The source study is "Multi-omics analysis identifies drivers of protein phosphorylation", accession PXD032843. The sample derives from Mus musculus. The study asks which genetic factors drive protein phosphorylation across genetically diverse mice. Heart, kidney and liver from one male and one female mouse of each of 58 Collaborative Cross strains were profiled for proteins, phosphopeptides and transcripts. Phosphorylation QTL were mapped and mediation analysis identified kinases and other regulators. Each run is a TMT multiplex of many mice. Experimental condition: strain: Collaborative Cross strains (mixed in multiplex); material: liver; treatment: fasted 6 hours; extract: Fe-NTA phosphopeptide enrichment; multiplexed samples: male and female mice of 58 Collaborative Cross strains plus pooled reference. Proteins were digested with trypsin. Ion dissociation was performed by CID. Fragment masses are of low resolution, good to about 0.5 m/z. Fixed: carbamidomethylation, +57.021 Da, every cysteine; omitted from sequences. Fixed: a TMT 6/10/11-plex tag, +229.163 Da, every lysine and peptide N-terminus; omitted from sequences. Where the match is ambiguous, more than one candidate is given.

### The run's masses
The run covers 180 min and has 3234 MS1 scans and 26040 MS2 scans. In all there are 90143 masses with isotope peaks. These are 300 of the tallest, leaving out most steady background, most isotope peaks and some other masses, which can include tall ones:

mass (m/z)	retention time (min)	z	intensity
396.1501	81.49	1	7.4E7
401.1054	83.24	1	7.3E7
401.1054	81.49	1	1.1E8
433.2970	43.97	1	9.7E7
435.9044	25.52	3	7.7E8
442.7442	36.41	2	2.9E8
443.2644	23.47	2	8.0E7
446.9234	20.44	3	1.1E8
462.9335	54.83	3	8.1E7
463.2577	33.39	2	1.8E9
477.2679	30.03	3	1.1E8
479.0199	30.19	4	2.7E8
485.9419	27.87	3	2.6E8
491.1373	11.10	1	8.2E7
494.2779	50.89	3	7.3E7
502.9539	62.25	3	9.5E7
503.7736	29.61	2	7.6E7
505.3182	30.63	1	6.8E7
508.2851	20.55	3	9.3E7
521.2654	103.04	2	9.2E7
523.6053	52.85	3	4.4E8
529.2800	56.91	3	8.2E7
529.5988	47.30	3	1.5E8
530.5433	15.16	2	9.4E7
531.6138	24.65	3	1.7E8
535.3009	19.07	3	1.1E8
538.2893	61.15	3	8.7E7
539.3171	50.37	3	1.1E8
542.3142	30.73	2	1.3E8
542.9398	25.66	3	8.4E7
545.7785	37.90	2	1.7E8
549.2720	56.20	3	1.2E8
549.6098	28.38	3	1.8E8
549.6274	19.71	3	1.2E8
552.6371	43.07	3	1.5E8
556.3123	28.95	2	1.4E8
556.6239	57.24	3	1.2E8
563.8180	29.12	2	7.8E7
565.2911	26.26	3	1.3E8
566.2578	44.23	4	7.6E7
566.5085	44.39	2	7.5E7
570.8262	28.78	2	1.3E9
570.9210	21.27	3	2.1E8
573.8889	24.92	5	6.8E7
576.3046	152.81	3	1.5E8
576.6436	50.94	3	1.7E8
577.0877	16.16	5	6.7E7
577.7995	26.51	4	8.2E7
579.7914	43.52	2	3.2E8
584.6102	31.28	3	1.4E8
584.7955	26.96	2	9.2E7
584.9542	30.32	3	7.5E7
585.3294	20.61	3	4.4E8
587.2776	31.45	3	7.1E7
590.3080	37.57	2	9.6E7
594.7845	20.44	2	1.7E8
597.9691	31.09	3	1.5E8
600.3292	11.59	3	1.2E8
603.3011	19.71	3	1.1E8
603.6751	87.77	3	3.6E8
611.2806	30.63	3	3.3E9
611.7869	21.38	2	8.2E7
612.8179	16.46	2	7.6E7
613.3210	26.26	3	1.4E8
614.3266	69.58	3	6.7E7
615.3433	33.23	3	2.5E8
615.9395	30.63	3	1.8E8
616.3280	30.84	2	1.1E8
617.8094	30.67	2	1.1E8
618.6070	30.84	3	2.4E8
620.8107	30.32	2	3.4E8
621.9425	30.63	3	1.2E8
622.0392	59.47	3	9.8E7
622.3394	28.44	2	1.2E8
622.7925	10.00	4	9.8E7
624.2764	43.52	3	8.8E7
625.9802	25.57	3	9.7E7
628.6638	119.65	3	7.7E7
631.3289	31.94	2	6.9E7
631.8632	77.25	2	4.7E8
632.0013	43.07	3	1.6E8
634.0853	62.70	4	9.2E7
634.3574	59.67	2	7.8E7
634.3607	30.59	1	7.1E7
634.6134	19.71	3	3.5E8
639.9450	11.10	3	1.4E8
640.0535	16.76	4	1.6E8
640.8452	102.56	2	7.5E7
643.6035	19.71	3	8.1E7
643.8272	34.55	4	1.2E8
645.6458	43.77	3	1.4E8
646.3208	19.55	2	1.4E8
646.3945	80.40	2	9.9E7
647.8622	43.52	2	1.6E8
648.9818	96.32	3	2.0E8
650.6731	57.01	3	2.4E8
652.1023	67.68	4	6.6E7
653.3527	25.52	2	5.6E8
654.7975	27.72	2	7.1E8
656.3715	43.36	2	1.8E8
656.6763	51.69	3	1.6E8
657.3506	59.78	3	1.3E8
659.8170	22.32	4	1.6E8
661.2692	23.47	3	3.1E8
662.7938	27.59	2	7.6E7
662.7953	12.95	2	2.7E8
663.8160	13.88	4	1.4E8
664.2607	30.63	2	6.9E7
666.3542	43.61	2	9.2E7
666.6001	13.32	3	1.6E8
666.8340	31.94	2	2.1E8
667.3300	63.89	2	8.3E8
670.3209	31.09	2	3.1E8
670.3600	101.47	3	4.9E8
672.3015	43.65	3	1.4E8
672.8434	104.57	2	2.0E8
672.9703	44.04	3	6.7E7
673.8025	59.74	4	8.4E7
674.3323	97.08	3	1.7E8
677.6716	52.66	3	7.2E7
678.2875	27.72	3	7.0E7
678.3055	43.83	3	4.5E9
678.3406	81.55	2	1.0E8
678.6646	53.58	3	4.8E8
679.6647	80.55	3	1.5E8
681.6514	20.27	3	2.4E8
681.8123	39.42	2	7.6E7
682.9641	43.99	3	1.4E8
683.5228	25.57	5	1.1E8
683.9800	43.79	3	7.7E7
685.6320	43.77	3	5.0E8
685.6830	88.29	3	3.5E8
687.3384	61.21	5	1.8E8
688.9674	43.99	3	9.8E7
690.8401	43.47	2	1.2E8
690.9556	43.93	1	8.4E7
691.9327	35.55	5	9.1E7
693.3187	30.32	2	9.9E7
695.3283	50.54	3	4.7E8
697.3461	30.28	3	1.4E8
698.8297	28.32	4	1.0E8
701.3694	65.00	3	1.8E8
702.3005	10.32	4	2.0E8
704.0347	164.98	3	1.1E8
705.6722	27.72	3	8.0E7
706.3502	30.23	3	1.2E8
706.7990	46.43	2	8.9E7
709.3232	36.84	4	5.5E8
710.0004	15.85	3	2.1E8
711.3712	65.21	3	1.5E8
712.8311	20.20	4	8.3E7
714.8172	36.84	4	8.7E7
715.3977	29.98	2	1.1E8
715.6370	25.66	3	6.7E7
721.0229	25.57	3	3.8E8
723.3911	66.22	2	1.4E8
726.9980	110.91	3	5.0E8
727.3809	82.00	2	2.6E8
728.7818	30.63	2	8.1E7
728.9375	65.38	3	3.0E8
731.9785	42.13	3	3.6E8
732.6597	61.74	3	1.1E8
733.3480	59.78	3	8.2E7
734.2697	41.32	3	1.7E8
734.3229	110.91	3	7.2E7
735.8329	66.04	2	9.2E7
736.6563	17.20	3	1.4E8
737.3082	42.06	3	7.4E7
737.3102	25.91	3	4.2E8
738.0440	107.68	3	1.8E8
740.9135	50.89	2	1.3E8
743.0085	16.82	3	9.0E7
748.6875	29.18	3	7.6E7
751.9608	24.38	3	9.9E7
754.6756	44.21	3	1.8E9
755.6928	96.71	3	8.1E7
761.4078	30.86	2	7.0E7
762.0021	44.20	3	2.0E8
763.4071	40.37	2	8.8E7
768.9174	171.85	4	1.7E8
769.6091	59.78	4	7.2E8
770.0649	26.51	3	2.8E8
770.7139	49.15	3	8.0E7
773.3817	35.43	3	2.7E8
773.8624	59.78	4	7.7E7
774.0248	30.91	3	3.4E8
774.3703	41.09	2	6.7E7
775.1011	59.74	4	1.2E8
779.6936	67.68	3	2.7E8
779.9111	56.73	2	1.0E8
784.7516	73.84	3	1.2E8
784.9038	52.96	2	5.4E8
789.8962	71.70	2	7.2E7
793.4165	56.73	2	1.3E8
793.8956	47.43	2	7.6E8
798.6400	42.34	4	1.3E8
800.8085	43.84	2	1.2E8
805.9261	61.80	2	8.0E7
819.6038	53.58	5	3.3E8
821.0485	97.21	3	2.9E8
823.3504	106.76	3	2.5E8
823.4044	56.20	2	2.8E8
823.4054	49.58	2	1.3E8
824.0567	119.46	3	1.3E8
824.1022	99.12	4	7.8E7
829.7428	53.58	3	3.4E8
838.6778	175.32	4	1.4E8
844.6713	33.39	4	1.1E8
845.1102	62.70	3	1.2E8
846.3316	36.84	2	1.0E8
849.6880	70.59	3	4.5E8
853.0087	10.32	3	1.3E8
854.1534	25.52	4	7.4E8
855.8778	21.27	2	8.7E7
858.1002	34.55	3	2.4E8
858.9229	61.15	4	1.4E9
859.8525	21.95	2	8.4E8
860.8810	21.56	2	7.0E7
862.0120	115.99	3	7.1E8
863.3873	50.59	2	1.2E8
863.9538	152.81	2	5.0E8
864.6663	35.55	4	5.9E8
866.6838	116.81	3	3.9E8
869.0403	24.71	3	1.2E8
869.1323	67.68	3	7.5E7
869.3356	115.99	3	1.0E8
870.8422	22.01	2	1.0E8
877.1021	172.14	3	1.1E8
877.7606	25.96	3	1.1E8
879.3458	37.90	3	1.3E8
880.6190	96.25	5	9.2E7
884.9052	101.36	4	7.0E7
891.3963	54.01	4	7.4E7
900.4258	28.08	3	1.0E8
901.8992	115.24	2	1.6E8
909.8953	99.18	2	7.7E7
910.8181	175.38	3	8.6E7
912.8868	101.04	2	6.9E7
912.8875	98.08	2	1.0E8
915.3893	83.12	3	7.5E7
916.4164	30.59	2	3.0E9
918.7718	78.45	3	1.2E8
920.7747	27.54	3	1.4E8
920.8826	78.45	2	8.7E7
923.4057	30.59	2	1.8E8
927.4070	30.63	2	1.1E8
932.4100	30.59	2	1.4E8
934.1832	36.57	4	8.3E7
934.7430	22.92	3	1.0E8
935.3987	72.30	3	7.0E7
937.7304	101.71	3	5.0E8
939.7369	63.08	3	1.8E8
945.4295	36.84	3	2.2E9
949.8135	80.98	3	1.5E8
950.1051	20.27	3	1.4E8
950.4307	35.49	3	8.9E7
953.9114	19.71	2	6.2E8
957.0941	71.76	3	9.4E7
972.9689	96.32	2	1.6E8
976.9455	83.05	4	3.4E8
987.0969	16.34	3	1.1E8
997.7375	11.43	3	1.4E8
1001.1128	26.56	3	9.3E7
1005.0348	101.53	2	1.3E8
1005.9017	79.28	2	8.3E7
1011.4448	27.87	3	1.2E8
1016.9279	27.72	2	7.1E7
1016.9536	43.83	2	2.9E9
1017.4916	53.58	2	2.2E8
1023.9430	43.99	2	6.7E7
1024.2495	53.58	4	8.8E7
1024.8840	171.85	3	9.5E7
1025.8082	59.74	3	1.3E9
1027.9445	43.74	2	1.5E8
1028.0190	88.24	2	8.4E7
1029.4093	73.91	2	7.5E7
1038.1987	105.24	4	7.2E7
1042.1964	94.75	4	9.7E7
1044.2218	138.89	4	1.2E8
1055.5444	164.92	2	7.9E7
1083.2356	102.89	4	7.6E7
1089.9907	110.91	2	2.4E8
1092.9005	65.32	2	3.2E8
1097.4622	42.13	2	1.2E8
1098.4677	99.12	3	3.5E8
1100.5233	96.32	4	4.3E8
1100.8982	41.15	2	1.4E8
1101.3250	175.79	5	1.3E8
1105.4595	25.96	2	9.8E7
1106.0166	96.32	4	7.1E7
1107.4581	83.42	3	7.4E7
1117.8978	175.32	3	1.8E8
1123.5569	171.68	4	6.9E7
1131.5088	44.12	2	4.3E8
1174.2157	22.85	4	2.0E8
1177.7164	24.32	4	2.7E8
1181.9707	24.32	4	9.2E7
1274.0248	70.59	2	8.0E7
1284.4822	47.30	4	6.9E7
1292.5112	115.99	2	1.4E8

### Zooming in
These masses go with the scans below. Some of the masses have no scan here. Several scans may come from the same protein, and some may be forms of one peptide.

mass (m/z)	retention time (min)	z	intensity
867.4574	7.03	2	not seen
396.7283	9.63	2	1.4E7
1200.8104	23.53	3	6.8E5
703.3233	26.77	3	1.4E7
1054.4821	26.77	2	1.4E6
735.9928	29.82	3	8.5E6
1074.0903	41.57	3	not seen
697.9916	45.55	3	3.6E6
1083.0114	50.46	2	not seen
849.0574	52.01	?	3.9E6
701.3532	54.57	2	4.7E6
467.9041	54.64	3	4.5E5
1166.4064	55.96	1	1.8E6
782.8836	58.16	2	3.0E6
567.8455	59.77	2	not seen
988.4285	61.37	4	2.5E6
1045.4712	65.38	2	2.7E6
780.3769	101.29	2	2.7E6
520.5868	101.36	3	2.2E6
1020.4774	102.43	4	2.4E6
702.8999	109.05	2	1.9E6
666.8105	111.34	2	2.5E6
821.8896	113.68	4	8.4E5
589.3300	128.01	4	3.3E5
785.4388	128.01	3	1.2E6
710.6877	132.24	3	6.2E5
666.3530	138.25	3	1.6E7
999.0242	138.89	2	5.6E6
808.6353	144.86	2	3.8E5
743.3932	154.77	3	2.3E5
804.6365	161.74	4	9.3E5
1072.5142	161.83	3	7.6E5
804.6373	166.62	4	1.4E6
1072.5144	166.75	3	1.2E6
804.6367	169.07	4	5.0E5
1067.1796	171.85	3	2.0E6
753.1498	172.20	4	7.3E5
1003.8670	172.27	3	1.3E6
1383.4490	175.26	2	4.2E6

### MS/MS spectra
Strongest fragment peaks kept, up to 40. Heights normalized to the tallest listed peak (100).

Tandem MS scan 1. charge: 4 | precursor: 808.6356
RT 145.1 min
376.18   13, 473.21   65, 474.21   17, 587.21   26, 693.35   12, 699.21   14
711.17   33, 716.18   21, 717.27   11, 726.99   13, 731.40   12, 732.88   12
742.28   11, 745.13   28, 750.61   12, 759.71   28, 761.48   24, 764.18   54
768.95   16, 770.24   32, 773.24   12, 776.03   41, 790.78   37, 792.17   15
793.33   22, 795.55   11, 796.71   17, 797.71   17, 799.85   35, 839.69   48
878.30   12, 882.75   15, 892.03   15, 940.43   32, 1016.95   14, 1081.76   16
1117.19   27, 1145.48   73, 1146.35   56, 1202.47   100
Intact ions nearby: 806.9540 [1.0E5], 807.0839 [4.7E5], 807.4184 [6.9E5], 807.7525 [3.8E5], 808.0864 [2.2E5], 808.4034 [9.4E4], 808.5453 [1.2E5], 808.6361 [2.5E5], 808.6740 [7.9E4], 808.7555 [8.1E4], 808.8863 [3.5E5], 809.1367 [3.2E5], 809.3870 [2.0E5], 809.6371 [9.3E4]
Labelled peaks:
mz,ion
376.18,y1
473.21,y2
587.21,y3
716.18,y4
693.35,b9++
892.03,b12++
1016.95,b14++
1081.76,b15++
1117.19,b16++
1145.48,b17++
1202.47,b18++
699.21,y4-NH3
882.75,b12-H2O++
474.21,y2 M+1
717.27,y4 M+1
Candidate: S(+79.97)PWSM(+15.99)DENLM(+15.99)HISYEAGILENPK, 0.35; else SPWSM(+15.99)DENLM(+15.99)HIS(+79.97)YEAGILENPK, 0.25; else SPWSM(+15.99)DENLM(+15.99)HISY(+79.97)EAGILENPK, 0.20; else SPWS(+79.97)M(+15.99)DENLM(+15.99)HISYEAGILENPK, 0.20
From: Argininosuccinate synthase (Ass1, P16460)

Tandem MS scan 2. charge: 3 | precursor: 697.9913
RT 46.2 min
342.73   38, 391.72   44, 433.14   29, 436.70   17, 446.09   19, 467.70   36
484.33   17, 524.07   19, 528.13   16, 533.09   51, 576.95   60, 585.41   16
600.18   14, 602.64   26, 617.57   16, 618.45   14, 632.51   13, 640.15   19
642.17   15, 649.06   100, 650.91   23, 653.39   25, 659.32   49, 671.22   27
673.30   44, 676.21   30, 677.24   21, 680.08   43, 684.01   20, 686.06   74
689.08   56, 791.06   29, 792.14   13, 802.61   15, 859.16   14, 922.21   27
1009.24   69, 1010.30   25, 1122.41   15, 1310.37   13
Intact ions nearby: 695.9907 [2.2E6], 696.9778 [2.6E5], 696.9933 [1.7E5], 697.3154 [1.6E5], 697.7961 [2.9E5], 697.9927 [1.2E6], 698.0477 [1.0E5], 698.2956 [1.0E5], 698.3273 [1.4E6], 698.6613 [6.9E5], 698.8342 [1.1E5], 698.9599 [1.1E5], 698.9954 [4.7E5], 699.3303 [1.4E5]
Labelled peaks:
mz,ion
446.09,y4
676.21,y6
791.06,y7
922.21,y8
1009.24,y9
1122.41,y10
1310.37,y12
391.72,b5++
585.41,b9++
859.16,b14++
649.06,b4-H2O
342.73,b5-H3PO4++
436.70,b7-H3PO4++
533.09,b8-H2O++
602.64,b10-H3PO4++
642.17,b10-H2O++
792.14,y7 M+1
1010.30,y9 M+1
Candidate: RGS(+79.97)GDTSISMDTEASIR, 0.98
From: Leucine-rich repeat flightless-interacting protein 1 (Lrrfip1, Q3UZ39)

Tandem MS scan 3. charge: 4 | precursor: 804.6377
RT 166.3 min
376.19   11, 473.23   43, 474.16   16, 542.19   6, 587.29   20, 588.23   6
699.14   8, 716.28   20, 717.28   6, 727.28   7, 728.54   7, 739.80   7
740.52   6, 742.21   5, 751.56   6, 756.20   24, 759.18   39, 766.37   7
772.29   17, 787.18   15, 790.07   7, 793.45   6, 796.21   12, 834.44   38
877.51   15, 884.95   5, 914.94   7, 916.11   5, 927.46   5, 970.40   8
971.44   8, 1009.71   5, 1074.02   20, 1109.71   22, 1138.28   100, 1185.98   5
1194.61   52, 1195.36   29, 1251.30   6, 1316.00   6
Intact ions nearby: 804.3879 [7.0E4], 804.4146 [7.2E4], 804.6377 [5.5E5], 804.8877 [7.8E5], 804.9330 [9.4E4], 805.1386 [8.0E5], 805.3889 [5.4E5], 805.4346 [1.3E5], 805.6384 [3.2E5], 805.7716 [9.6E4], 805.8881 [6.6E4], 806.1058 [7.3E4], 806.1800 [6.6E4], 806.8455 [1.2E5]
Labelled peaks:
mz,ion
376.19,y1
473.23,y2
587.29,y3
716.28,y4
927.46,b13++
914.94,y14-H2O++
971.44,y15-H2O++
474.16,y2 M+1
588.23,y3 M+1
717.28,y4 M+1
Candidate: S(+79.97)PWSMDENLM(+15.99)HISYEAGILENPK, 0.25; else S(+79.97)PWSM(+15.99)DENLMHISYEAGILENPK, 0.25; else SPWSM(+15.99)DENLMHIS(+79.97)YEAGILENPK, 0.25; else SPWS(+79.97)M(+15.99)DENLMHISYEAGILENPK, 0.10
From: Argininosuccinate synthase (Ass1, P16460)

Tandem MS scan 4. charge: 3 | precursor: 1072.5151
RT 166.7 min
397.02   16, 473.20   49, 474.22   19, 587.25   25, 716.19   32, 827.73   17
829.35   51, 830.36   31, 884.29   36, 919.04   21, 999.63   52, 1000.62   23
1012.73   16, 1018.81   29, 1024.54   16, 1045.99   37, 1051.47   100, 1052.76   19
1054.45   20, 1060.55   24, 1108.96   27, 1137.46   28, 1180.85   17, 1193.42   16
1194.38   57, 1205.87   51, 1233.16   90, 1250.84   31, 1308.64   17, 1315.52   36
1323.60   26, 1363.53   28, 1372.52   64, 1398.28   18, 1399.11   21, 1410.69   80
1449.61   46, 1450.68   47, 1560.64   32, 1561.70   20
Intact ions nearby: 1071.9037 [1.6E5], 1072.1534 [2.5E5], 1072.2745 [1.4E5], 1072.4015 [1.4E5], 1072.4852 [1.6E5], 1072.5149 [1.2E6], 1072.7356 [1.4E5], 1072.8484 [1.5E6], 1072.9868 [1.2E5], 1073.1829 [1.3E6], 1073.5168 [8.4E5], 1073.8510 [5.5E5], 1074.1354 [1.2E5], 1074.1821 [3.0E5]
Labelled peaks:
mz,ion
473.20,y2
587.25,y3
716.19,y4
829.35,y5
999.63,y7
1449.61,y11
1308.64,y20++
827.73,b11++
884.29,b12++
1108.96,b16++
1137.46,b17++
1194.38,b18++
1250.84,b19++
1315.52,b20++
1372.52,b21++
1024.54,b15-H3PO4++
1323.60,b21-H3PO4++
1363.53,b21-NH3++ or b21-H2O++
474.22,y2 M+1
830.36,y5 M+1
1000.62,y7 M+1
Candidate: SPWS(+79.97)M(+15.99)DENLMHISYEAGILENPK, 0.50; else S(+79.97)PWSMDENLM(+15.99)HISYEAGILENPK, 0.25; else SPWS(+79.97)MDENLM(+15.99)HISYEAGILENPK, 0.15
From: Argininosuccinate synthase (Ass1, P16460)

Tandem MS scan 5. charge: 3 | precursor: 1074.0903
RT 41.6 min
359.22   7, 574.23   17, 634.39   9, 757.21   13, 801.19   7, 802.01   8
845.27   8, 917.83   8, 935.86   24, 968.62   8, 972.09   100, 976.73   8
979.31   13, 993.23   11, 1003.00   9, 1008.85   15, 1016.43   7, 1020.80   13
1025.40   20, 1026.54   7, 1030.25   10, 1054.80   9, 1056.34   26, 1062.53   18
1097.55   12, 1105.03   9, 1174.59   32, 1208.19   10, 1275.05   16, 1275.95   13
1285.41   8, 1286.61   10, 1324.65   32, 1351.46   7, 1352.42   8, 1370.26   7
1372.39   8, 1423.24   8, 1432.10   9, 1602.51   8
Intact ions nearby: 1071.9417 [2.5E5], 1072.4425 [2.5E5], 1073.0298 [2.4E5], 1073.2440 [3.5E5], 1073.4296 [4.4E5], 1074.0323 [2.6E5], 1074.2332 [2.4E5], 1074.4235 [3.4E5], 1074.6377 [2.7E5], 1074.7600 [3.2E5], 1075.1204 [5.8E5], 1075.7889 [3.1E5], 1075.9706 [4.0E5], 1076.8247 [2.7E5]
Labelled peaks: -
Candidate: unidentified

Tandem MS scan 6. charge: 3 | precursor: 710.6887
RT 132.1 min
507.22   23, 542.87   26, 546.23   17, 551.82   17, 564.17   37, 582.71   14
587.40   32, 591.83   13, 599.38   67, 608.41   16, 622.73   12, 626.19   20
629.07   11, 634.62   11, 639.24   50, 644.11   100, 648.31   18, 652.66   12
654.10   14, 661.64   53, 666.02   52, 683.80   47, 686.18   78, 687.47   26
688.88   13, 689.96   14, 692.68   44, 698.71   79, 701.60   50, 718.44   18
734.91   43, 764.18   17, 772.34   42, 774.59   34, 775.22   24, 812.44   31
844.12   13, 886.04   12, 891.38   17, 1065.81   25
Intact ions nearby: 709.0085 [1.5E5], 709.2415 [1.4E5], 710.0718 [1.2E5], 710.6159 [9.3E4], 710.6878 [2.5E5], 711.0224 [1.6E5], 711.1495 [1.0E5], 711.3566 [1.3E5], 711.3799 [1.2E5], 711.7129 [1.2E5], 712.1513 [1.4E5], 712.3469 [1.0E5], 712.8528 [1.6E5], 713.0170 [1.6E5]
Labelled peaks:
mz,ion
507.22,y5
564.17,y6
764.18,y8
772.34,b5
648.31,b10++
683.80,b11++
812.44,b14++
891.38,b16++
546.23,y6-H2O
551.82,y12-H3PO4++
587.40,y13-H3PO4++
687.47,y15-H3PO4++
542.87,b9-H3PO4++
582.71,b9-H2O++
599.38,b10-H3PO4++
639.24,b10-H2O++
718.44,b12-H2O++
734.91,b13-H3PO4++
886.04,b17-H3PO4++
591.83,b9++ or y12-H2O++
Candidate: NMPSLSAAT(+79.97)LASLGGTSSR, 0.60; else NMPSLS(+79.97)AATLASLGGTSSR, 0.25
From: Leucine-rich repeat flightless-interacting protein 1 (Lrrfip1, Q3UZ39), if the peptide is right

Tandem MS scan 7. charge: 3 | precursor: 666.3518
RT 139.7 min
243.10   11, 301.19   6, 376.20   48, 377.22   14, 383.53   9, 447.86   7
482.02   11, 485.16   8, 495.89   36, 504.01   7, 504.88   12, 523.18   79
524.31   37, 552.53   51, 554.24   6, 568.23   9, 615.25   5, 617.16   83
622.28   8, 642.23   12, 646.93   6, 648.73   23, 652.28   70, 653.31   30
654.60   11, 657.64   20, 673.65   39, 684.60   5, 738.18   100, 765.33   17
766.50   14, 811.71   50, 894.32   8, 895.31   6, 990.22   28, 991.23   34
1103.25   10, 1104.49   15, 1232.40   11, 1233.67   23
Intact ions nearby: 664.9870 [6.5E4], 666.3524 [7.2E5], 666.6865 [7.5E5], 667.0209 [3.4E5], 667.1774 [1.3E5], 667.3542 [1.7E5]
Labelled peaks:
mz,ion
376.20,y1
523.18,y2
652.28,y3
765.33,y4
894.32,y5
447.86,y5++
504.01,y6++
554.24,y7++
301.19,b1
990.22,b7
495.89,b7++
552.53,b8++
1232.40,b9
617.16,b9++
673.65,b10++
738.18,b11++
811.71,b12++
568.23,b9-H3PO4++
377.22,y1 M+1
524.31,y2 M+1
653.31,y3 M+1
895.31,y5 M+1
Candidate: APNS(+79.97)PDVLEIEFK, 0.99
From: Argininosuccinate synthase (Ass1, P16460)

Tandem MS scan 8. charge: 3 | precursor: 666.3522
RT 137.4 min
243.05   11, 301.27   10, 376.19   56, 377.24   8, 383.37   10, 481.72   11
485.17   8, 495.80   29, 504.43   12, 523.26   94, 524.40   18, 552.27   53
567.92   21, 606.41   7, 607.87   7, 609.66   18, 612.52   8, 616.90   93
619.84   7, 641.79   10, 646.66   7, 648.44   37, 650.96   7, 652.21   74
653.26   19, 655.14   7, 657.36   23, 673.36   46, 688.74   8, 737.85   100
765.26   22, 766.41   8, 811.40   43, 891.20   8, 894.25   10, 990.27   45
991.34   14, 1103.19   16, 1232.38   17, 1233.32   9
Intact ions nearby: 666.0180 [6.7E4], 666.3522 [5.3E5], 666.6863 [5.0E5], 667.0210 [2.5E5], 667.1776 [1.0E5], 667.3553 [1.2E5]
Same precursor as scan 7, but 2 min earlier. Shared peaks include that scan's b11++, b12++, y1, y2, y3, y4, y5 and y6++.
Labelled peaks:
mz,ion
376.19,y1
523.26,y2
652.21,y3
765.26,y4
383.37,y4++
894.25,y5
504.43,y6++
301.27,b1
891.20,b6
990.27,b7
1103.19,b8
552.27,b8++
1232.38,b9
616.90,b9++
673.36,b10++
737.85,b11++
811.40,b12++
567.92,b9-H3PO4++
607.87,b9-H2O++
688.74,b11-H3PO4++
377.24,y1 M+1
524.40,y2 M+1
653.26,y3 M+1
766.41,y4 M+1
991.34,b7 M+1
1233.32,b9 M+1
Candidate: APNS(+79.97)PDVLEIEFK, 0.99
From: Argininosuccinate synthase (Ass1, P16460)

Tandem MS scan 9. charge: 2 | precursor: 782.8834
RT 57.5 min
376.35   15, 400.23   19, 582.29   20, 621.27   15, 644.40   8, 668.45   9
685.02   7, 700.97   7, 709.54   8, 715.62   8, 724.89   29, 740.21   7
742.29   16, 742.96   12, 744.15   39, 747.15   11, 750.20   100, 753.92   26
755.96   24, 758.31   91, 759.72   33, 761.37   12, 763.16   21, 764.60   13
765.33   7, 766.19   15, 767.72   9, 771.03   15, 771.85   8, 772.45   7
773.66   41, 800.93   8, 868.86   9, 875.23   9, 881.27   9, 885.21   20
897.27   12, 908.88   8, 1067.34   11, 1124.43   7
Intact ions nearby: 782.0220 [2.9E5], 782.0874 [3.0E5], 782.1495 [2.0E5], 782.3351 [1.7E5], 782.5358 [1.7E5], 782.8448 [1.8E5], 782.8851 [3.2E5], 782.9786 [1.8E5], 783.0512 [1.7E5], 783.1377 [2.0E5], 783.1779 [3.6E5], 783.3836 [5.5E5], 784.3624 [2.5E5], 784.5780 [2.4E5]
Labelled peaks:
mz,ion
400.23,y4
644.40,y6
885.21,y9
582.29,b4-H3PO4
773.66,parent-H2O++
Candidate: LLGS(+79.97)PGSEDGAPR, 0.90
From: (3R)-3-hydroxyacyl-CoA dehydrogenase (Hsd17b8, P50171)

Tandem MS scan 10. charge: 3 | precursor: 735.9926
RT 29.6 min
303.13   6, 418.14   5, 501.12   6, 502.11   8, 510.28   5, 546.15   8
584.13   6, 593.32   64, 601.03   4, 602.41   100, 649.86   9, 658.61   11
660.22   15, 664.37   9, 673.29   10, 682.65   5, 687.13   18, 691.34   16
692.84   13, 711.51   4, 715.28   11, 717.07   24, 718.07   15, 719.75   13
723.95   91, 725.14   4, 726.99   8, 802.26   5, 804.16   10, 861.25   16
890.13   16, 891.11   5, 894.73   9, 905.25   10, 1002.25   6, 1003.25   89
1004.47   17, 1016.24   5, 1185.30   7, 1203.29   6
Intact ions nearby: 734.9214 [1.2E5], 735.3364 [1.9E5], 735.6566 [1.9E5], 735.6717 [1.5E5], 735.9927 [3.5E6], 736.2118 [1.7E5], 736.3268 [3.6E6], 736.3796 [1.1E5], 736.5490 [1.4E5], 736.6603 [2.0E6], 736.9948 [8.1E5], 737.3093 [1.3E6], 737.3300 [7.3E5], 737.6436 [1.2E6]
Labelled peaks:
mz,ion
303.13,y3
418.14,y4
546.15,y6
660.22,y8
717.07,y9
804.16,y10
861.25,y11
510.28,y13++
1203.29,y15
602.41,y15++
658.61,y16++
890.13,b6
1003.25,b7
673.29,b11++
802.26,b15++
894.73,b18++
1016.24,b21++
501.12,y13-H2O++
1185.30,y15-H2O
593.32,y15-H2O++
649.86,y16-H2O++
905.25,b7-H3PO4
664.37,b11-H2O++
692.84,b12-H2O++
891.11,b6 M+1
Candidate: AYS(+79.97)GSDLPSGTGSGGGGADGAR, 0.35; else AY(+79.97)SGSDLPSGTGSGGGGADGAR, 0.35; else AYSGS(+79.97)DLPSGTGSGGGGADGAR, 0.25
From: E3 ubiquitin-protein ligase ZNRF2 (Znrf2, Q71FD5)

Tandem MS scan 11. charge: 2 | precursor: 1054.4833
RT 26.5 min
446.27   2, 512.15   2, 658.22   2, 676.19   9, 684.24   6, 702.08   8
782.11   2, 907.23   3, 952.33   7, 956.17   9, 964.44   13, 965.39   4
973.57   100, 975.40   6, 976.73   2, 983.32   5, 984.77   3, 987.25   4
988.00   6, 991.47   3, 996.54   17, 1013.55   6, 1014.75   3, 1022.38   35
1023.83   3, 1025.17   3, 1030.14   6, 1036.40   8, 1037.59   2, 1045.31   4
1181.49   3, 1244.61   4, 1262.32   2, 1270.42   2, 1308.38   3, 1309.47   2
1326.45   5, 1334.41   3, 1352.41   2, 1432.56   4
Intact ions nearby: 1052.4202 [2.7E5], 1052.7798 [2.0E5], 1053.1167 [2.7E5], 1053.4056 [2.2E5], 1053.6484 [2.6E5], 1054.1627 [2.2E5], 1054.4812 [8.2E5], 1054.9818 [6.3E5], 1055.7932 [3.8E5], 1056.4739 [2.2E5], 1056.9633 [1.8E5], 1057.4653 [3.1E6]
Relative to scan 2, the neutral mass is about 16.00 Da heavier. Recurring here: that scan's y4 and y6. Shifted by that mass: scan 2's y9 to 1025.17, y12 to 1326.45.
Labelled peaks:
mz,ion
446.27,y4
676.19,y6
1025.17,y9
1326.45,y12
782.11,b5
1432.56,b11
658.22,y6-H2O
1308.38,y12-H2O
512.15,b3-H3PO4
684.24,b5-H3PO4
952.33,b7-H2O
1334.41,b11-H3PO4
1045.31,parent-H2O++
Candidate: RGS(+79.97)GDTSISM(+15.99)DTEASIR, 0.85
From: Leucine-rich repeat flightless-interacting protein 1 (Lrrfip1, Q3UZ39)

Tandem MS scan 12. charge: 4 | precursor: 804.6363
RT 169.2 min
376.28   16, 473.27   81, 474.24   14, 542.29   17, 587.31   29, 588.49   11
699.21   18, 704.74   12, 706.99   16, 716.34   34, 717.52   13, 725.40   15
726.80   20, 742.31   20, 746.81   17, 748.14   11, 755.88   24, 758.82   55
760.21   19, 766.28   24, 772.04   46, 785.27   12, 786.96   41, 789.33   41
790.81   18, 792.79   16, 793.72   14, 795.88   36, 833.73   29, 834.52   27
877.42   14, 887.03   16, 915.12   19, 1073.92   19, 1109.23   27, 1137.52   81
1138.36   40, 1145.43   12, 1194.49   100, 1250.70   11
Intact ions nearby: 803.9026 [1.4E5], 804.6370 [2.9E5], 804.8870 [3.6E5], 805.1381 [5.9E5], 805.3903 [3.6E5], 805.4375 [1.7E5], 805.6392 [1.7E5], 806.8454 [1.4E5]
Labelled peaks:
mz,ion
376.28,y1
473.27,y2
587.31,y3
716.34,y4
725.40,y11++
1073.92,b15++
1109.23,b16++
1137.52,b17++
1194.49,b18++
1250.70,b19++
1145.43,b18-H3PO4++
474.24,y2 M+1
588.49,y3 M+1
717.52,y4 M+1
Candidate: S(+79.97)PWSM(+15.99)DENLMHISYEAGILENPK, 0.30; else SPWSMDENLM(+15.99)HISY(+79.97)EAGILENPK, 0.20; else SPWS(+79.97)M(+15.99)DENLMHISYEAGILENPK, 0.15; else SPWSM(+15.99)DENLMHISY(+79.97)EAGILENPK, 0.15
From: Argininosuccinate synthase (Ass1, P16460), if the peptide is right

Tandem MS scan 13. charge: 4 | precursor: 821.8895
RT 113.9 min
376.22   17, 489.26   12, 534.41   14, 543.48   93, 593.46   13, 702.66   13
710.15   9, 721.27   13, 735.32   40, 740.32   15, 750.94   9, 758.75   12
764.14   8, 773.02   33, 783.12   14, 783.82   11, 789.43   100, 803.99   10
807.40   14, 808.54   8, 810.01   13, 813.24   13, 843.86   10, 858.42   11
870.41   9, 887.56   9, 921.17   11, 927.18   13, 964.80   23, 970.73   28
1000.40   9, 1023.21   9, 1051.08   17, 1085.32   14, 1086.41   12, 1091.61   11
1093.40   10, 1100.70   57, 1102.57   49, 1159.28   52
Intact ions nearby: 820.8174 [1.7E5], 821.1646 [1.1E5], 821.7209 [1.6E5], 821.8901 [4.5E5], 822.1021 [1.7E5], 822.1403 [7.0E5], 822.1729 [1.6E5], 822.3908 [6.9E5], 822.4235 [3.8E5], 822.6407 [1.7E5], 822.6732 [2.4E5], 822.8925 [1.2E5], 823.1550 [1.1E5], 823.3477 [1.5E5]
Labelled peaks:
mz,ion
376.22,y1
489.26,y2
1085.32,y8
543.48,y8++
843.86,y14++
964.80,y16++
1023.21,b7
1051.08,b17++
1100.70,b18++
1093.40,b8-NH3
1091.61,b18-H2O++
1086.41,y8 M+1
Candidate: ASNS(+79.97)PEQSSCLEGLDSEVPGPTEDLK, 0.60; else AS(+79.97)NSPEQSSCLEGLDSEVPGPTEDLK, 0.15; else ASNSPEQS(+79.97)SCLEGLDSEVPGPTEDLK, 0.05; else ASNSPEQSS(+79.97)CLEGLDSEVPGPTEDLK, 0.05
From: Leucine-rich repeat flightless-interacting protein 1 (Lrrfip1, Q3UZ39)

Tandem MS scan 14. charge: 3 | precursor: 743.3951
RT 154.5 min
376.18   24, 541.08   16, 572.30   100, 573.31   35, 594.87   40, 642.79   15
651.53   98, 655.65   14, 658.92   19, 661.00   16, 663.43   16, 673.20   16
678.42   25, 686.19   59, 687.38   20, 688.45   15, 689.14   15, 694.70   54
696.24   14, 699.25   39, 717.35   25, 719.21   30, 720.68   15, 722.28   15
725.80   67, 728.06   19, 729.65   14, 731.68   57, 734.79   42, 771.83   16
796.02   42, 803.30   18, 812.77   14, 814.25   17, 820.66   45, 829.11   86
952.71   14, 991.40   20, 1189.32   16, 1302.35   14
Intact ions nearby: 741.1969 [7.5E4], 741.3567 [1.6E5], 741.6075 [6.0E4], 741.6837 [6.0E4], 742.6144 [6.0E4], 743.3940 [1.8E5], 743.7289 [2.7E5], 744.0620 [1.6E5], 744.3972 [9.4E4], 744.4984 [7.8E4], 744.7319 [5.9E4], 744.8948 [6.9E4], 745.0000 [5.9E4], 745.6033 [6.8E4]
Labelled peaks:
mz,ion
376.18,y1
572.30,y3
686.19,y4
594.87,b8++
651.53,b9++
829.11,b12++
658.92,y9++ or b10-H3PO4++
771.83,b11++ or y11-H2O++
814.25,y5 or b6-H3PO4
573.31,y3 M+1
687.38,y4 M+1
Candidate: SLS(+79.97)ADEFEILQNPVK, 0.75; else S(+79.97)LSADEFEILQNPVK, 0.15
From: Retroelement silencing factor 1 (Resf1, Q5DTW7)

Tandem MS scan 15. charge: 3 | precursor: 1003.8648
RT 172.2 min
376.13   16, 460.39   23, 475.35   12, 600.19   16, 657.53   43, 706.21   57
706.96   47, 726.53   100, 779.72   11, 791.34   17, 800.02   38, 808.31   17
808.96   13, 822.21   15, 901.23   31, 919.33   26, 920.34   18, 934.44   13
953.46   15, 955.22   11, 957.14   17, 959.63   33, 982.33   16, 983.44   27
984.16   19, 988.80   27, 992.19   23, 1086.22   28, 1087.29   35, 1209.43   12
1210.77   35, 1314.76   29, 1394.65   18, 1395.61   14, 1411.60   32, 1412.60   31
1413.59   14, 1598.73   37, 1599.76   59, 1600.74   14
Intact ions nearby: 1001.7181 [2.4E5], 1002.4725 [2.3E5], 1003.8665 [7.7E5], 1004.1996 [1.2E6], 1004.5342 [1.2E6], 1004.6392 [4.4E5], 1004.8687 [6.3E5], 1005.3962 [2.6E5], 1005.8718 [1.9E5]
Labelled peaks:
mz,ion
376.13,y1
475.35,y2
822.21,y5
919.33,y6
460.39,y6++
1314.76,y9
1411.60,y10
706.21,y10++
779.72,y11++
808.31,y12++
901.23,y14++
957.14,y15++
600.19,b4
982.33,b8
1209.43,b10
1394.65,b12
726.53,b13++
1598.73,b14
800.02,b14++
953.46,b17-H2O++
657.53,y10-H3PO4++ or y9++
920.34,y6 M+1
1395.61,b12 M+1
1412.60,y10 M+1
Candidate: LAADPSVVNLGQGFPDIS(+79.97)PPSYVK, 0.99
From: Kynurenine--oxoglutarate transaminase 3 (Kyat3, Q71RI9)

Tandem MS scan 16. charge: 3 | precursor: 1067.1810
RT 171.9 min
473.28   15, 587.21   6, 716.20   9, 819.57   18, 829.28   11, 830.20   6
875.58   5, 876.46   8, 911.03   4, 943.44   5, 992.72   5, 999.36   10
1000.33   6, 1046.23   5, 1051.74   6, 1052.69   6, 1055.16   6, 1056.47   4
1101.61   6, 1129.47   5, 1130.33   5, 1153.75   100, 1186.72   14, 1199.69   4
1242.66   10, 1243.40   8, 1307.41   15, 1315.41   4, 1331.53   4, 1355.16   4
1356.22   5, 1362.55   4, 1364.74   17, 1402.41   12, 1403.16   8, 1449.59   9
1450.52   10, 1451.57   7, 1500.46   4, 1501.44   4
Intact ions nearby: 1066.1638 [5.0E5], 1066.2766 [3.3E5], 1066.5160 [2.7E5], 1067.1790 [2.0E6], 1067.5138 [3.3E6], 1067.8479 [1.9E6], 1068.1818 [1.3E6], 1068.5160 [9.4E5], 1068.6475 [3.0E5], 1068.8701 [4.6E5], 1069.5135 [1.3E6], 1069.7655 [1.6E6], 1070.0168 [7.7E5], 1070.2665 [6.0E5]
Labelled peaks:
mz,ion
473.28,y2
587.21,y3
716.20,y4
829.28,y5
999.36,y7
1362.55,y10
1449.59,y11
1500.46,b10
819.57,b11++
875.58,b12++
1129.47,b17++
1242.66,b19++
1307.41,b20++
1056.47,b15-H2O++
1051.74,b16-H3PO4++
1315.41,b21-H3PO4++
1402.41,b10-H3PO4 or y22++
830.20,y5 M+1
1000.33,y7 M+1
1450.52,y11 M+1
1501.44,b10 M+1
Candidate: S(+79.97)PWSMDENLMHISYEAGILENPK, 0.60; else SPWS(+79.97)MDENLMHISYEAGILENPK, 0.40
From: Argininosuccinate synthase (Ass1, P16460)

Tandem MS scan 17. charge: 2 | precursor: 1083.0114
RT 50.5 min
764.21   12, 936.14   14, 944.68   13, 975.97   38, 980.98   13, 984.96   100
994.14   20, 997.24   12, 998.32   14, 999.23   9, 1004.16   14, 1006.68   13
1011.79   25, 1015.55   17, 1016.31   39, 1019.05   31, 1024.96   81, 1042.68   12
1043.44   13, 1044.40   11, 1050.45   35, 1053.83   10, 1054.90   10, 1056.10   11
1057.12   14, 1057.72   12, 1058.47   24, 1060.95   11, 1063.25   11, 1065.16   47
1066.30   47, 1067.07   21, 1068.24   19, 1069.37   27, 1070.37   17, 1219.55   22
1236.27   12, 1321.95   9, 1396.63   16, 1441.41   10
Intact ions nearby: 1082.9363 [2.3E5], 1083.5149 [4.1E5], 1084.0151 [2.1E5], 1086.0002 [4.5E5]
Labelled peaks:
mz,ion
994.14,y7
1396.63,y11
984.96,b7
Candidate: GIS(+79.97)SDSESVASCNSVK, 0.25; else GISS(+79.97)DSESVASCNSVK, 0.20; else IYS(+79.97)FTDNAPSPSIGGSSR, 0.05
From: Neuron navigator 2 (Nav2, V9GXT3), if the peptide is right

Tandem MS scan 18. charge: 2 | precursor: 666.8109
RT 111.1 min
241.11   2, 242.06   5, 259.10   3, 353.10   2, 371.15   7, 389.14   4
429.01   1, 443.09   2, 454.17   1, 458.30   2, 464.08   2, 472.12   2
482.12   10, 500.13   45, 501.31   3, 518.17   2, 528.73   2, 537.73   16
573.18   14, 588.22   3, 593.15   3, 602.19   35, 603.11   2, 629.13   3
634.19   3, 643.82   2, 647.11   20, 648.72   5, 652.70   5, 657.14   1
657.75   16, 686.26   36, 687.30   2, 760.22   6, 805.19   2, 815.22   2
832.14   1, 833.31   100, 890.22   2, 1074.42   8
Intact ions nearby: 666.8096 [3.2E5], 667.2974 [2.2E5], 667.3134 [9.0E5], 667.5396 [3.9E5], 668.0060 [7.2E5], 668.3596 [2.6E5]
Labelled peaks: -
Candidate: not identified

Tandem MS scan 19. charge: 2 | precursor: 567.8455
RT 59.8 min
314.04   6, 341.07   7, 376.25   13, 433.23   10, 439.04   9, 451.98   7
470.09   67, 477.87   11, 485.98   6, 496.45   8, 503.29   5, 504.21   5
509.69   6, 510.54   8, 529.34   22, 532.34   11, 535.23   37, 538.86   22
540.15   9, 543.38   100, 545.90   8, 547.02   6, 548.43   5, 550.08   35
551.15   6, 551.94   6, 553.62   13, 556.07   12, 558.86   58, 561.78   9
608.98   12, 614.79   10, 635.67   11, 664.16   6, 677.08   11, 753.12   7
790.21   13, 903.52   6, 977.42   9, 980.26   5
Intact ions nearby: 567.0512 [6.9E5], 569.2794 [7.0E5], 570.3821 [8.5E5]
Labelled peaks:
mz,ion
903.52,b6
496.45,b3-H2O
558.86,parent-H2O++
Candidate: GQVYILGR, 0.30
From: Argininosuccinate synthase (Ass1, P16460), if the peptide is right

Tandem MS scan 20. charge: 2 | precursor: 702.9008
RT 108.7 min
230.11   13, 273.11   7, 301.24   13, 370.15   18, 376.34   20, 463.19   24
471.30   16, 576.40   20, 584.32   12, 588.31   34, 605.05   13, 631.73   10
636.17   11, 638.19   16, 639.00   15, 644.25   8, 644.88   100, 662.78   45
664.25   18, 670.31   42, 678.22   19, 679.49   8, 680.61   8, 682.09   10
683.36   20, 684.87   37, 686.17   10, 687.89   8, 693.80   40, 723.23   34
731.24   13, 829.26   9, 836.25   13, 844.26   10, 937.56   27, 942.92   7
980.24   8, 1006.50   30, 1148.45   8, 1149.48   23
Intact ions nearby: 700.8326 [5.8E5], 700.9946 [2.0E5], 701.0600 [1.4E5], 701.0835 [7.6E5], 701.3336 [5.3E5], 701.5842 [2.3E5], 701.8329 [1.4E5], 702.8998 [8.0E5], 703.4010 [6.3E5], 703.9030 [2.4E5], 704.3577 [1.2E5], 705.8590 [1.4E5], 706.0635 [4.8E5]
Labelled peaks:
mz,ion
376.34,y1
463.19,y2
576.40,y3
723.23,y4
937.56,y6
301.24,b1
682.09,b4
829.26,b5
1006.50,y7-H3PO4
370.15,b2-H3PO4
471.30,b3-H3PO4
584.32,b4-H3PO4
664.25,b4-H2O
731.24,b5-H3PO4
273.11,a1
693.80,parent-H2O++
Candidate: AS(+79.97)TIFLSK, 0.98
From: Cyclin-Y (Ccny, Q8BGU5) (or a close relative)

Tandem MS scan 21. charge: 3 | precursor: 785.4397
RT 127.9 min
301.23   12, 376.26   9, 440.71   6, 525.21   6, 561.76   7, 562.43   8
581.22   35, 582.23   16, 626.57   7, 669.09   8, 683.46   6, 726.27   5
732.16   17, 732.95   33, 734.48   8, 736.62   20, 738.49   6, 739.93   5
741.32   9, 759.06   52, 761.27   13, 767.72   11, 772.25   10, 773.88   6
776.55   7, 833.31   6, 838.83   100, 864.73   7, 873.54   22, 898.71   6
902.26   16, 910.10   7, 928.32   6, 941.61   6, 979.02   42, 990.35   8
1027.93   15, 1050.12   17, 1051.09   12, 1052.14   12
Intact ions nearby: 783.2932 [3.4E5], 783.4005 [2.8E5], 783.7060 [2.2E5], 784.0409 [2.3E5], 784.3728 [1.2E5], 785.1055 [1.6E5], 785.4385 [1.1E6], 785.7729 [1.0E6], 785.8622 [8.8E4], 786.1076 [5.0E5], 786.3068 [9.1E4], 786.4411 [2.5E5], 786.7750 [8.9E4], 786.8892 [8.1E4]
Compared with scan 8, the neutral mass is about 357.26 Da heavier. The peaks in common include that scan's b1 and y1. Moved by the same mass, divided by the ion's charge: that scan's y4++ to 561.76 (y5++ here).
Labelled peaks:
mz,ion
376.26,y1
440.71,y3++
561.76,y5++
626.57,y6++
732.95,y8++
838.83,y10++
979.02,y12++
1027.93,y13++
301.23,b1
776.55,b5
581.22,b4-H3PO4
990.35,b7 or b13++
582.23,b4-H3PO4 M+1
Candidate: APNS(+79.97)PDVLEIEFKK, 0.99
From: Argininosuccinate synthase (Ass1, P16460)

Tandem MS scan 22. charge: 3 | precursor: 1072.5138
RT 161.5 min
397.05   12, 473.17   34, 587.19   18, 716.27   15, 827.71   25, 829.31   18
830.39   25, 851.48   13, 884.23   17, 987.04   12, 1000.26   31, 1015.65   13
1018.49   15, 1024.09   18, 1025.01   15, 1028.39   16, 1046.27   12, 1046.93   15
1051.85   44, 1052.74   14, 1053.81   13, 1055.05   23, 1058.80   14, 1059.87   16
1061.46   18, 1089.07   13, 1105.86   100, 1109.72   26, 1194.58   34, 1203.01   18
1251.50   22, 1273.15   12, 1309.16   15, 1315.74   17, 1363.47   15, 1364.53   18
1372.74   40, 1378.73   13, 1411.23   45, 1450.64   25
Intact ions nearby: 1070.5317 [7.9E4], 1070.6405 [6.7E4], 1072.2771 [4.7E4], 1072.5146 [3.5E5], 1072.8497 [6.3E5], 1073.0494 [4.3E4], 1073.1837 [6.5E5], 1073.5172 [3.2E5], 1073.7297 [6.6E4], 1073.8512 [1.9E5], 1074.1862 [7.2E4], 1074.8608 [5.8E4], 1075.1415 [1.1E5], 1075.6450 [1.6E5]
Labelled peaks:
mz,ion
473.17,y2
587.19,y3
716.27,y4
829.31,y5
397.05,b1
827.71,b11++
884.23,b12++
1028.39,y16-H2O++
1059.87,b16-H3PO4++
1363.47,b21-NH3++ or b21-H2O++
Candidate: S(+79.97)PWSMDENLM(+15.99)HISYEAGILENPK, 0.40; else S(+79.97)PWSM(+15.99)DENLMHISYEAGILENPK, 0.40
From: Argininosuccinate synthase (Ass1, P16460), if the peptide is right

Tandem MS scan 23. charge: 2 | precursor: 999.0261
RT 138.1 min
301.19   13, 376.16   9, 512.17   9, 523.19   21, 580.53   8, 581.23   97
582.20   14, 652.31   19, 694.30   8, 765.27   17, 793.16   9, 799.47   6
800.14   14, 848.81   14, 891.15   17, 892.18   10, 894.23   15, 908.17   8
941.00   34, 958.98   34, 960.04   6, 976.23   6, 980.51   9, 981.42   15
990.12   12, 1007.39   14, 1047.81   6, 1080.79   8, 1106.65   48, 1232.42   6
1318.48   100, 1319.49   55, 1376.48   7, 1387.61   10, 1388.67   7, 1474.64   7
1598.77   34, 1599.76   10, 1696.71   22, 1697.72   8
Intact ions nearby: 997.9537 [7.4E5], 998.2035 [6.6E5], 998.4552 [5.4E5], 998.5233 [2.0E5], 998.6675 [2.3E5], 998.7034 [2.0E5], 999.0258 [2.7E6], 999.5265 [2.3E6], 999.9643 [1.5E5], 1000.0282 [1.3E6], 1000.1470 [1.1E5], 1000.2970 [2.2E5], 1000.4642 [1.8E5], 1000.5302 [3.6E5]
The same neutral mass as scan 8, in a different charge state. Recurring here: scan 8's b1, b6, b9, y1, y2, y3, y4 and y5.
Labelled peaks:
mz,ion
376.16,y1
523.19,y2
652.31,y3
765.27,y4
894.23,y5
1007.39,y6
1106.65,y7
1318.48,y9
1696.71,y12
848.81,y12++
301.19,b1
512.17,b3
891.15,b6
1232.42,b9
1474.64,b11
1387.61,y10-H3PO4
694.30,y10-H3PO4++
1598.77,y12-H3PO4
581.23,b4-H3PO4
793.16,b6-H3PO4
1376.48,b11-H3PO4
800.14,y11++ or y12-H3PO4++
582.20,b4-H3PO4 M+1
892.18,b6 M+1
1319.49,y9 M+1
1388.67,y10-H3PO4 M+1
1697.72,y12 M+1
Candidate: APNS(+79.97)PDVLEIEFK, 0.99
From: Argininosuccinate synthase (Ass1, P16460)

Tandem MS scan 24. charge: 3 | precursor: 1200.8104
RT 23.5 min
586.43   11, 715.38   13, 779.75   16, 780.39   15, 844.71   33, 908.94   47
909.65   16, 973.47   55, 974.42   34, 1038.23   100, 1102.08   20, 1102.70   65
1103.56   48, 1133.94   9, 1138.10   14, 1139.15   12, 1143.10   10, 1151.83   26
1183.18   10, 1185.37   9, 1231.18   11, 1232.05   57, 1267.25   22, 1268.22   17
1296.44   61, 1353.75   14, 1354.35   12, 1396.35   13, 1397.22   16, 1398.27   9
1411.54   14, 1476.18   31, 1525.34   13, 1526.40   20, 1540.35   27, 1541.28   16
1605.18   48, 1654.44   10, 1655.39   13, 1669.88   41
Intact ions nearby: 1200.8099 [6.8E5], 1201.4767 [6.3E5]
Labelled peaks: -
Candidate: not identified

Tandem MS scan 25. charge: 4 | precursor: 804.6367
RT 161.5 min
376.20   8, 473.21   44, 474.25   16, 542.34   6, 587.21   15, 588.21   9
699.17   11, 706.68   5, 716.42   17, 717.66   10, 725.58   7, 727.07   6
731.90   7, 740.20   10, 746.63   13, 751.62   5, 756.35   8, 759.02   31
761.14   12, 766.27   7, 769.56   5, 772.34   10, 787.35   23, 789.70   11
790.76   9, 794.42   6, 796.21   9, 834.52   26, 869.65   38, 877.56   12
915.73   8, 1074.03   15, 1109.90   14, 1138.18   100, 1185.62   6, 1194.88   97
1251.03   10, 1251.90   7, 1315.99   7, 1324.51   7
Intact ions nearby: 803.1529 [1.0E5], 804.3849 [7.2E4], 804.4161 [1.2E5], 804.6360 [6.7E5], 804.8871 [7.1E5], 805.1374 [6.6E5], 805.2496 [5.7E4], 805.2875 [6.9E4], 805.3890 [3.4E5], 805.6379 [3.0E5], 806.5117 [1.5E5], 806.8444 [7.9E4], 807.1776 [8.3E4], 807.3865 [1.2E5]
Labelled peaks:
mz,ion
376.20,y1
473.21,y2
587.21,y3
716.42,y4
834.52,b5
787.35,b11++
1251.03,b19++
474.25,y2 M+1
Candidate: SPWSM(+15.99)DENLMHIS(+79.97)YEAGILENPK, 0.25; else S(+79.97)PWSMDENLM(+15.99)HISYEAGILENPK, 0.25; else S(+79.97)PWSM(+15.99)DENLMHISYEAGILENPK, 0.20; else SPWS(+79.97)M(+15.99)DENLMHISYEAGILENPK, 0.05
From: Argininosuccinate synthase (Ass1, P16460)

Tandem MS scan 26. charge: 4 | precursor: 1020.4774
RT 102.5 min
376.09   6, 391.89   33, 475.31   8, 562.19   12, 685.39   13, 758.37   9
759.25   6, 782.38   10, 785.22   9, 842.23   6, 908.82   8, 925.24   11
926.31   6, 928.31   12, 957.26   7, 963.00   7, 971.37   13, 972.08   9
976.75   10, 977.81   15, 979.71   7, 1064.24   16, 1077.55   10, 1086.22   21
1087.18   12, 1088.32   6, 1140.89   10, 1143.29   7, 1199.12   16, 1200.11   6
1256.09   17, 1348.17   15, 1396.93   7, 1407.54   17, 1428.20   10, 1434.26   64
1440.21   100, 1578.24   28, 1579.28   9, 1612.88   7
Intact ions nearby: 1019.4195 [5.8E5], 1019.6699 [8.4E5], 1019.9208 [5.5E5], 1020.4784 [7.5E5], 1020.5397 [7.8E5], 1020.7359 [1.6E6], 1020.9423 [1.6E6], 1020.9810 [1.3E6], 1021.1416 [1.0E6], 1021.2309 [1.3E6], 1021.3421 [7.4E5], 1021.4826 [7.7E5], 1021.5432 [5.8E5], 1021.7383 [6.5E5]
Labelled peaks:
mz,ion
376.09,y1
562.19,y3
758.37,y5
925.24,y6
976.75,y14++
1077.55,y16++
1199.12,y18++
979.71,y23+++
957.26,b7
1086.22,b8
1143.29,b9
785.22,b13++
1064.24,b18++
971.37,y15-H3PO4++
928.31,y13++ or y14-H3PO4++
926.31,y6 M+1
1087.18,b8 M+1
Candidate: VEEDGPTEGPTDILDQNSPQCEDREIS(+79.97)PVGEK, 0.90
From: Leucine-rich repeat flightless-interacting protein 1 (Lrrfip1, Q3UZ39)

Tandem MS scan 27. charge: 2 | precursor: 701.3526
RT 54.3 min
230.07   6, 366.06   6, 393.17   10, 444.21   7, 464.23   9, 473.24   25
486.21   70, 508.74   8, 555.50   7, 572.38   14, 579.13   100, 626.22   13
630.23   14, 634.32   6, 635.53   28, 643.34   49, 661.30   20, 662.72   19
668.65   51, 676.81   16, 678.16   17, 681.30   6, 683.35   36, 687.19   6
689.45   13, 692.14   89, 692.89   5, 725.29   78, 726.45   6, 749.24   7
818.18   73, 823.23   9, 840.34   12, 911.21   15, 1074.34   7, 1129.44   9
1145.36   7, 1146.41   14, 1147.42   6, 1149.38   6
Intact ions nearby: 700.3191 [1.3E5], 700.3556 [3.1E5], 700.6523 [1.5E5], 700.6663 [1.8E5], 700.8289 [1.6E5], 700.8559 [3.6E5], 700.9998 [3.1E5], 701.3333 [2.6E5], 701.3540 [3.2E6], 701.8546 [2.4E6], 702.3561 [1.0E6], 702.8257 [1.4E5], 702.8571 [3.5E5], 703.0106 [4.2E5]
Labelled peaks:
mz,ion
486.21,y4
823.23,y7
393.17,b1
464.23,b2
579.13,b3
678.16,b4
749.24,b5
626.22,y6-H3PO4
725.29,y7-H3PO4
840.34,y8-H3PO4
911.21,y9-H3PO4
818.18,b6-H3PO4
1129.44,b9-H3PO4
692.14,parent-H2O++
726.45,y7-H3PO4 M+1
Candidate: YADVAS(+79.97)PTLR, 0.99
From: Neuron navigator 2 (Nav2, V9GXT3)

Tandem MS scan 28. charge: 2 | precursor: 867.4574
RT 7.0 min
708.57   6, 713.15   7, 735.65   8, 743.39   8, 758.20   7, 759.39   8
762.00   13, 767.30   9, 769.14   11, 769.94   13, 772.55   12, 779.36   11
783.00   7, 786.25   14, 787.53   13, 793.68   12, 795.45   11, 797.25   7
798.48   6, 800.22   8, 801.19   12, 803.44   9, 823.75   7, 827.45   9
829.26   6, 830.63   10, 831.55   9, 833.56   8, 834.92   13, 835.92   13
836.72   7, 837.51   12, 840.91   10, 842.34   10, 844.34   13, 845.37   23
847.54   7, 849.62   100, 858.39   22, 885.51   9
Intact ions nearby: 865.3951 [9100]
Labelled peaks: -
Candidate: no reliable match

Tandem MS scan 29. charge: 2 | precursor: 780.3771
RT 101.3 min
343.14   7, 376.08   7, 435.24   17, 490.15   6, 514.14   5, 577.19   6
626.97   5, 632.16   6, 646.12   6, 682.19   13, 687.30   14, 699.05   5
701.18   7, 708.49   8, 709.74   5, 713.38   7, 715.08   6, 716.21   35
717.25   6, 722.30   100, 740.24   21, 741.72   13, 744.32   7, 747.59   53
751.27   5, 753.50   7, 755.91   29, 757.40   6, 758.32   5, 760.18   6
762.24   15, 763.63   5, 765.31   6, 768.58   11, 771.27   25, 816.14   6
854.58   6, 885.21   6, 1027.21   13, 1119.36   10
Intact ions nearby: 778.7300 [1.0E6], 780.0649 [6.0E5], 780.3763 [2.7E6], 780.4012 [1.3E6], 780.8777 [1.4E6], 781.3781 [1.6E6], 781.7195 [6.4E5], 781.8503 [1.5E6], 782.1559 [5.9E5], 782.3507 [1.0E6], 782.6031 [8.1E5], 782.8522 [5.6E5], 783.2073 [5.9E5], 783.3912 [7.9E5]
Labelled peaks:
mz,ion
435.24,y3
687.30,y5
343.14,b1
490.15,b2
577.19,b3
744.32,b4
885.21,y7-H3PO4
1119.36,y9-H3PO4
514.14,b7-H3PO4++
716.21,a4
771.27,parent-H2O++
Candidate: IFSS(+79.97)EHDIFR, 0.90; else IFS(+79.97)SEHDIFR, 0.05
From: Long-chain specific acyl-CoA dehydrogenase, mitochondrial (Acadl, P51174)

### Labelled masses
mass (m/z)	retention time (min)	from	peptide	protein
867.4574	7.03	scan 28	unassigned	-
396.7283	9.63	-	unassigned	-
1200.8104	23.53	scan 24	unassigned	-
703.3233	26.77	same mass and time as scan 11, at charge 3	RGS(+79.97)GDTSISM(+15.99)DTEASIR	Lrrfip1
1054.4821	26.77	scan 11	RGS(+79.97)GDTSISM(+15.99)DTEASIR	Lrrfip1
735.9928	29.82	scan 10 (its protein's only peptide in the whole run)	AYS(+79.97)GSDLPSGTGSGGGGADGAR (site uncertain)	Znrf2 (rests on one peptide)
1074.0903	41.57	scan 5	unassigned	-
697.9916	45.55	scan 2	RGS(+79.97)GDTSISMDTEASIR	Lrrfip1
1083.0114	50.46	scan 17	GIS(+79.97)SDSESVASCNSVK (only a guess)	Nav2, if the peptide is right
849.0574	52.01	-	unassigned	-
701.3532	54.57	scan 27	YADVAS(+79.97)PTLR	Nav2
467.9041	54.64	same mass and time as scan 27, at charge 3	YADVAS(+79.97)PTLR	Nav2
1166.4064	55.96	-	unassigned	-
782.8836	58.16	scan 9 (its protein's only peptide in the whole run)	LLGS(+79.97)PGSEDGAPR	Hsd17b8 (rests on one peptide)
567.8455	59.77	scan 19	GQVYILGR (only a guess)	Ass1, if the peptide is right
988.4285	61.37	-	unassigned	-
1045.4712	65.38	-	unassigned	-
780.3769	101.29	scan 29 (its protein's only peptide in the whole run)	IFSS(+79.97)EHDIFR (site uncertain)	Acadl (rests on one peptide)
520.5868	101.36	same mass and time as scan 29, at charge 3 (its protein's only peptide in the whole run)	IFSS(+79.97)EHDIFR (site uncertain)	Acadl (rests on one peptide)
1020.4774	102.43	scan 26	VEEDGPTEGPTDILDQNSPQCEDREIS(+79.97)PVGEK	Lrrfip1
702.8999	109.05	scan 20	AS(+79.97)TIFLSK	Ccny (or a close relative)
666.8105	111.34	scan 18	unassigned	-
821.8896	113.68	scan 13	ASNS(+79.97)PEQSSCLEGLDSEVPGPTEDLK (site uncertain)	Lrrfip1
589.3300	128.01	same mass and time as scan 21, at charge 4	APNS(+79.97)PDVLEIEFKK	Ass1
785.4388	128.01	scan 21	APNS(+79.97)PDVLEIEFKK	Ass1
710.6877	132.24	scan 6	NMPSLSAAT(+79.97)LASLGGTSSR (uncertain)	Lrrfip1, if the peptide is right
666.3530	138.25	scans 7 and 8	APNS(+79.97)PDVLEIEFK	Ass1
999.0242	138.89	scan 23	APNS(+79.97)PDVLEIEFK	Ass1
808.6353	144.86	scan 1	S(+79.97)PWSM(+15.99)DENLM(+15.99)HISYEAGILENPK (site uncertain)	Ass1
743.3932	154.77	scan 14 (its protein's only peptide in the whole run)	SLS(+79.97)ADEFEILQNPVK (site uncertain)	Resf1 (rests on one peptide)
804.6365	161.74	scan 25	SPWSM(+15.99)DENLMHIS(+79.97)YEAGILENPK (site uncertain)	Ass1
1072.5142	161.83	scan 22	S(+79.97)PWSMDENLM(+15.99)HISYEAGILENPK (only a guess)	Ass1, if the peptide is right
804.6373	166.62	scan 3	S(+79.97)PWSMDENLM(+15.99)HISYEAGILENPK (site uncertain)	Ass1
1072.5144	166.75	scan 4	SPWS(+79.97)M(+15.99)DENLMHISYEAGILENPK (site uncertain)	Ass1
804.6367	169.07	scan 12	S(+79.97)PWSM(+15.99)DENLMHISYEAGILENPK (only a guess)	Ass1, if the peptide is right
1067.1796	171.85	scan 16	S(+79.97)PWSMDENLMHISYEAGILENPK (site uncertain)	Ass1
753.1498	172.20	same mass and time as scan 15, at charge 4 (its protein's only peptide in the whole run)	LAADPSVVNLGQGFPDIS(+79.97)PPSYVK	Kyat3 (rests on one peptide)
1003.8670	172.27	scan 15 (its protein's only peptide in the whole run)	LAADPSVVNLGQGFPDIS(+79.97)PPSYVK	Kyat3 (rests on one peptide)
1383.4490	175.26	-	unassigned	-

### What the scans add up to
- Scans 1, 3, 4, 7, 8, 16, 21, 23 and 25: 3 peptides of Argininosuccinate synthase (Ass1, P16460). These scans cover residues 177-199 and 216-229 of its 412 residues. Scans 12, 19 and 22 may belong here too.
- Scans 2, 11, 13 and 26: 3 peptides of Leucine-rich repeat flightless-interacting protein 1 (Lrrfip1, Q3UZ39). These scans cover residues 86-102, 345-370 and 632-663 of its 729 residues. Scan 6 may belong here too.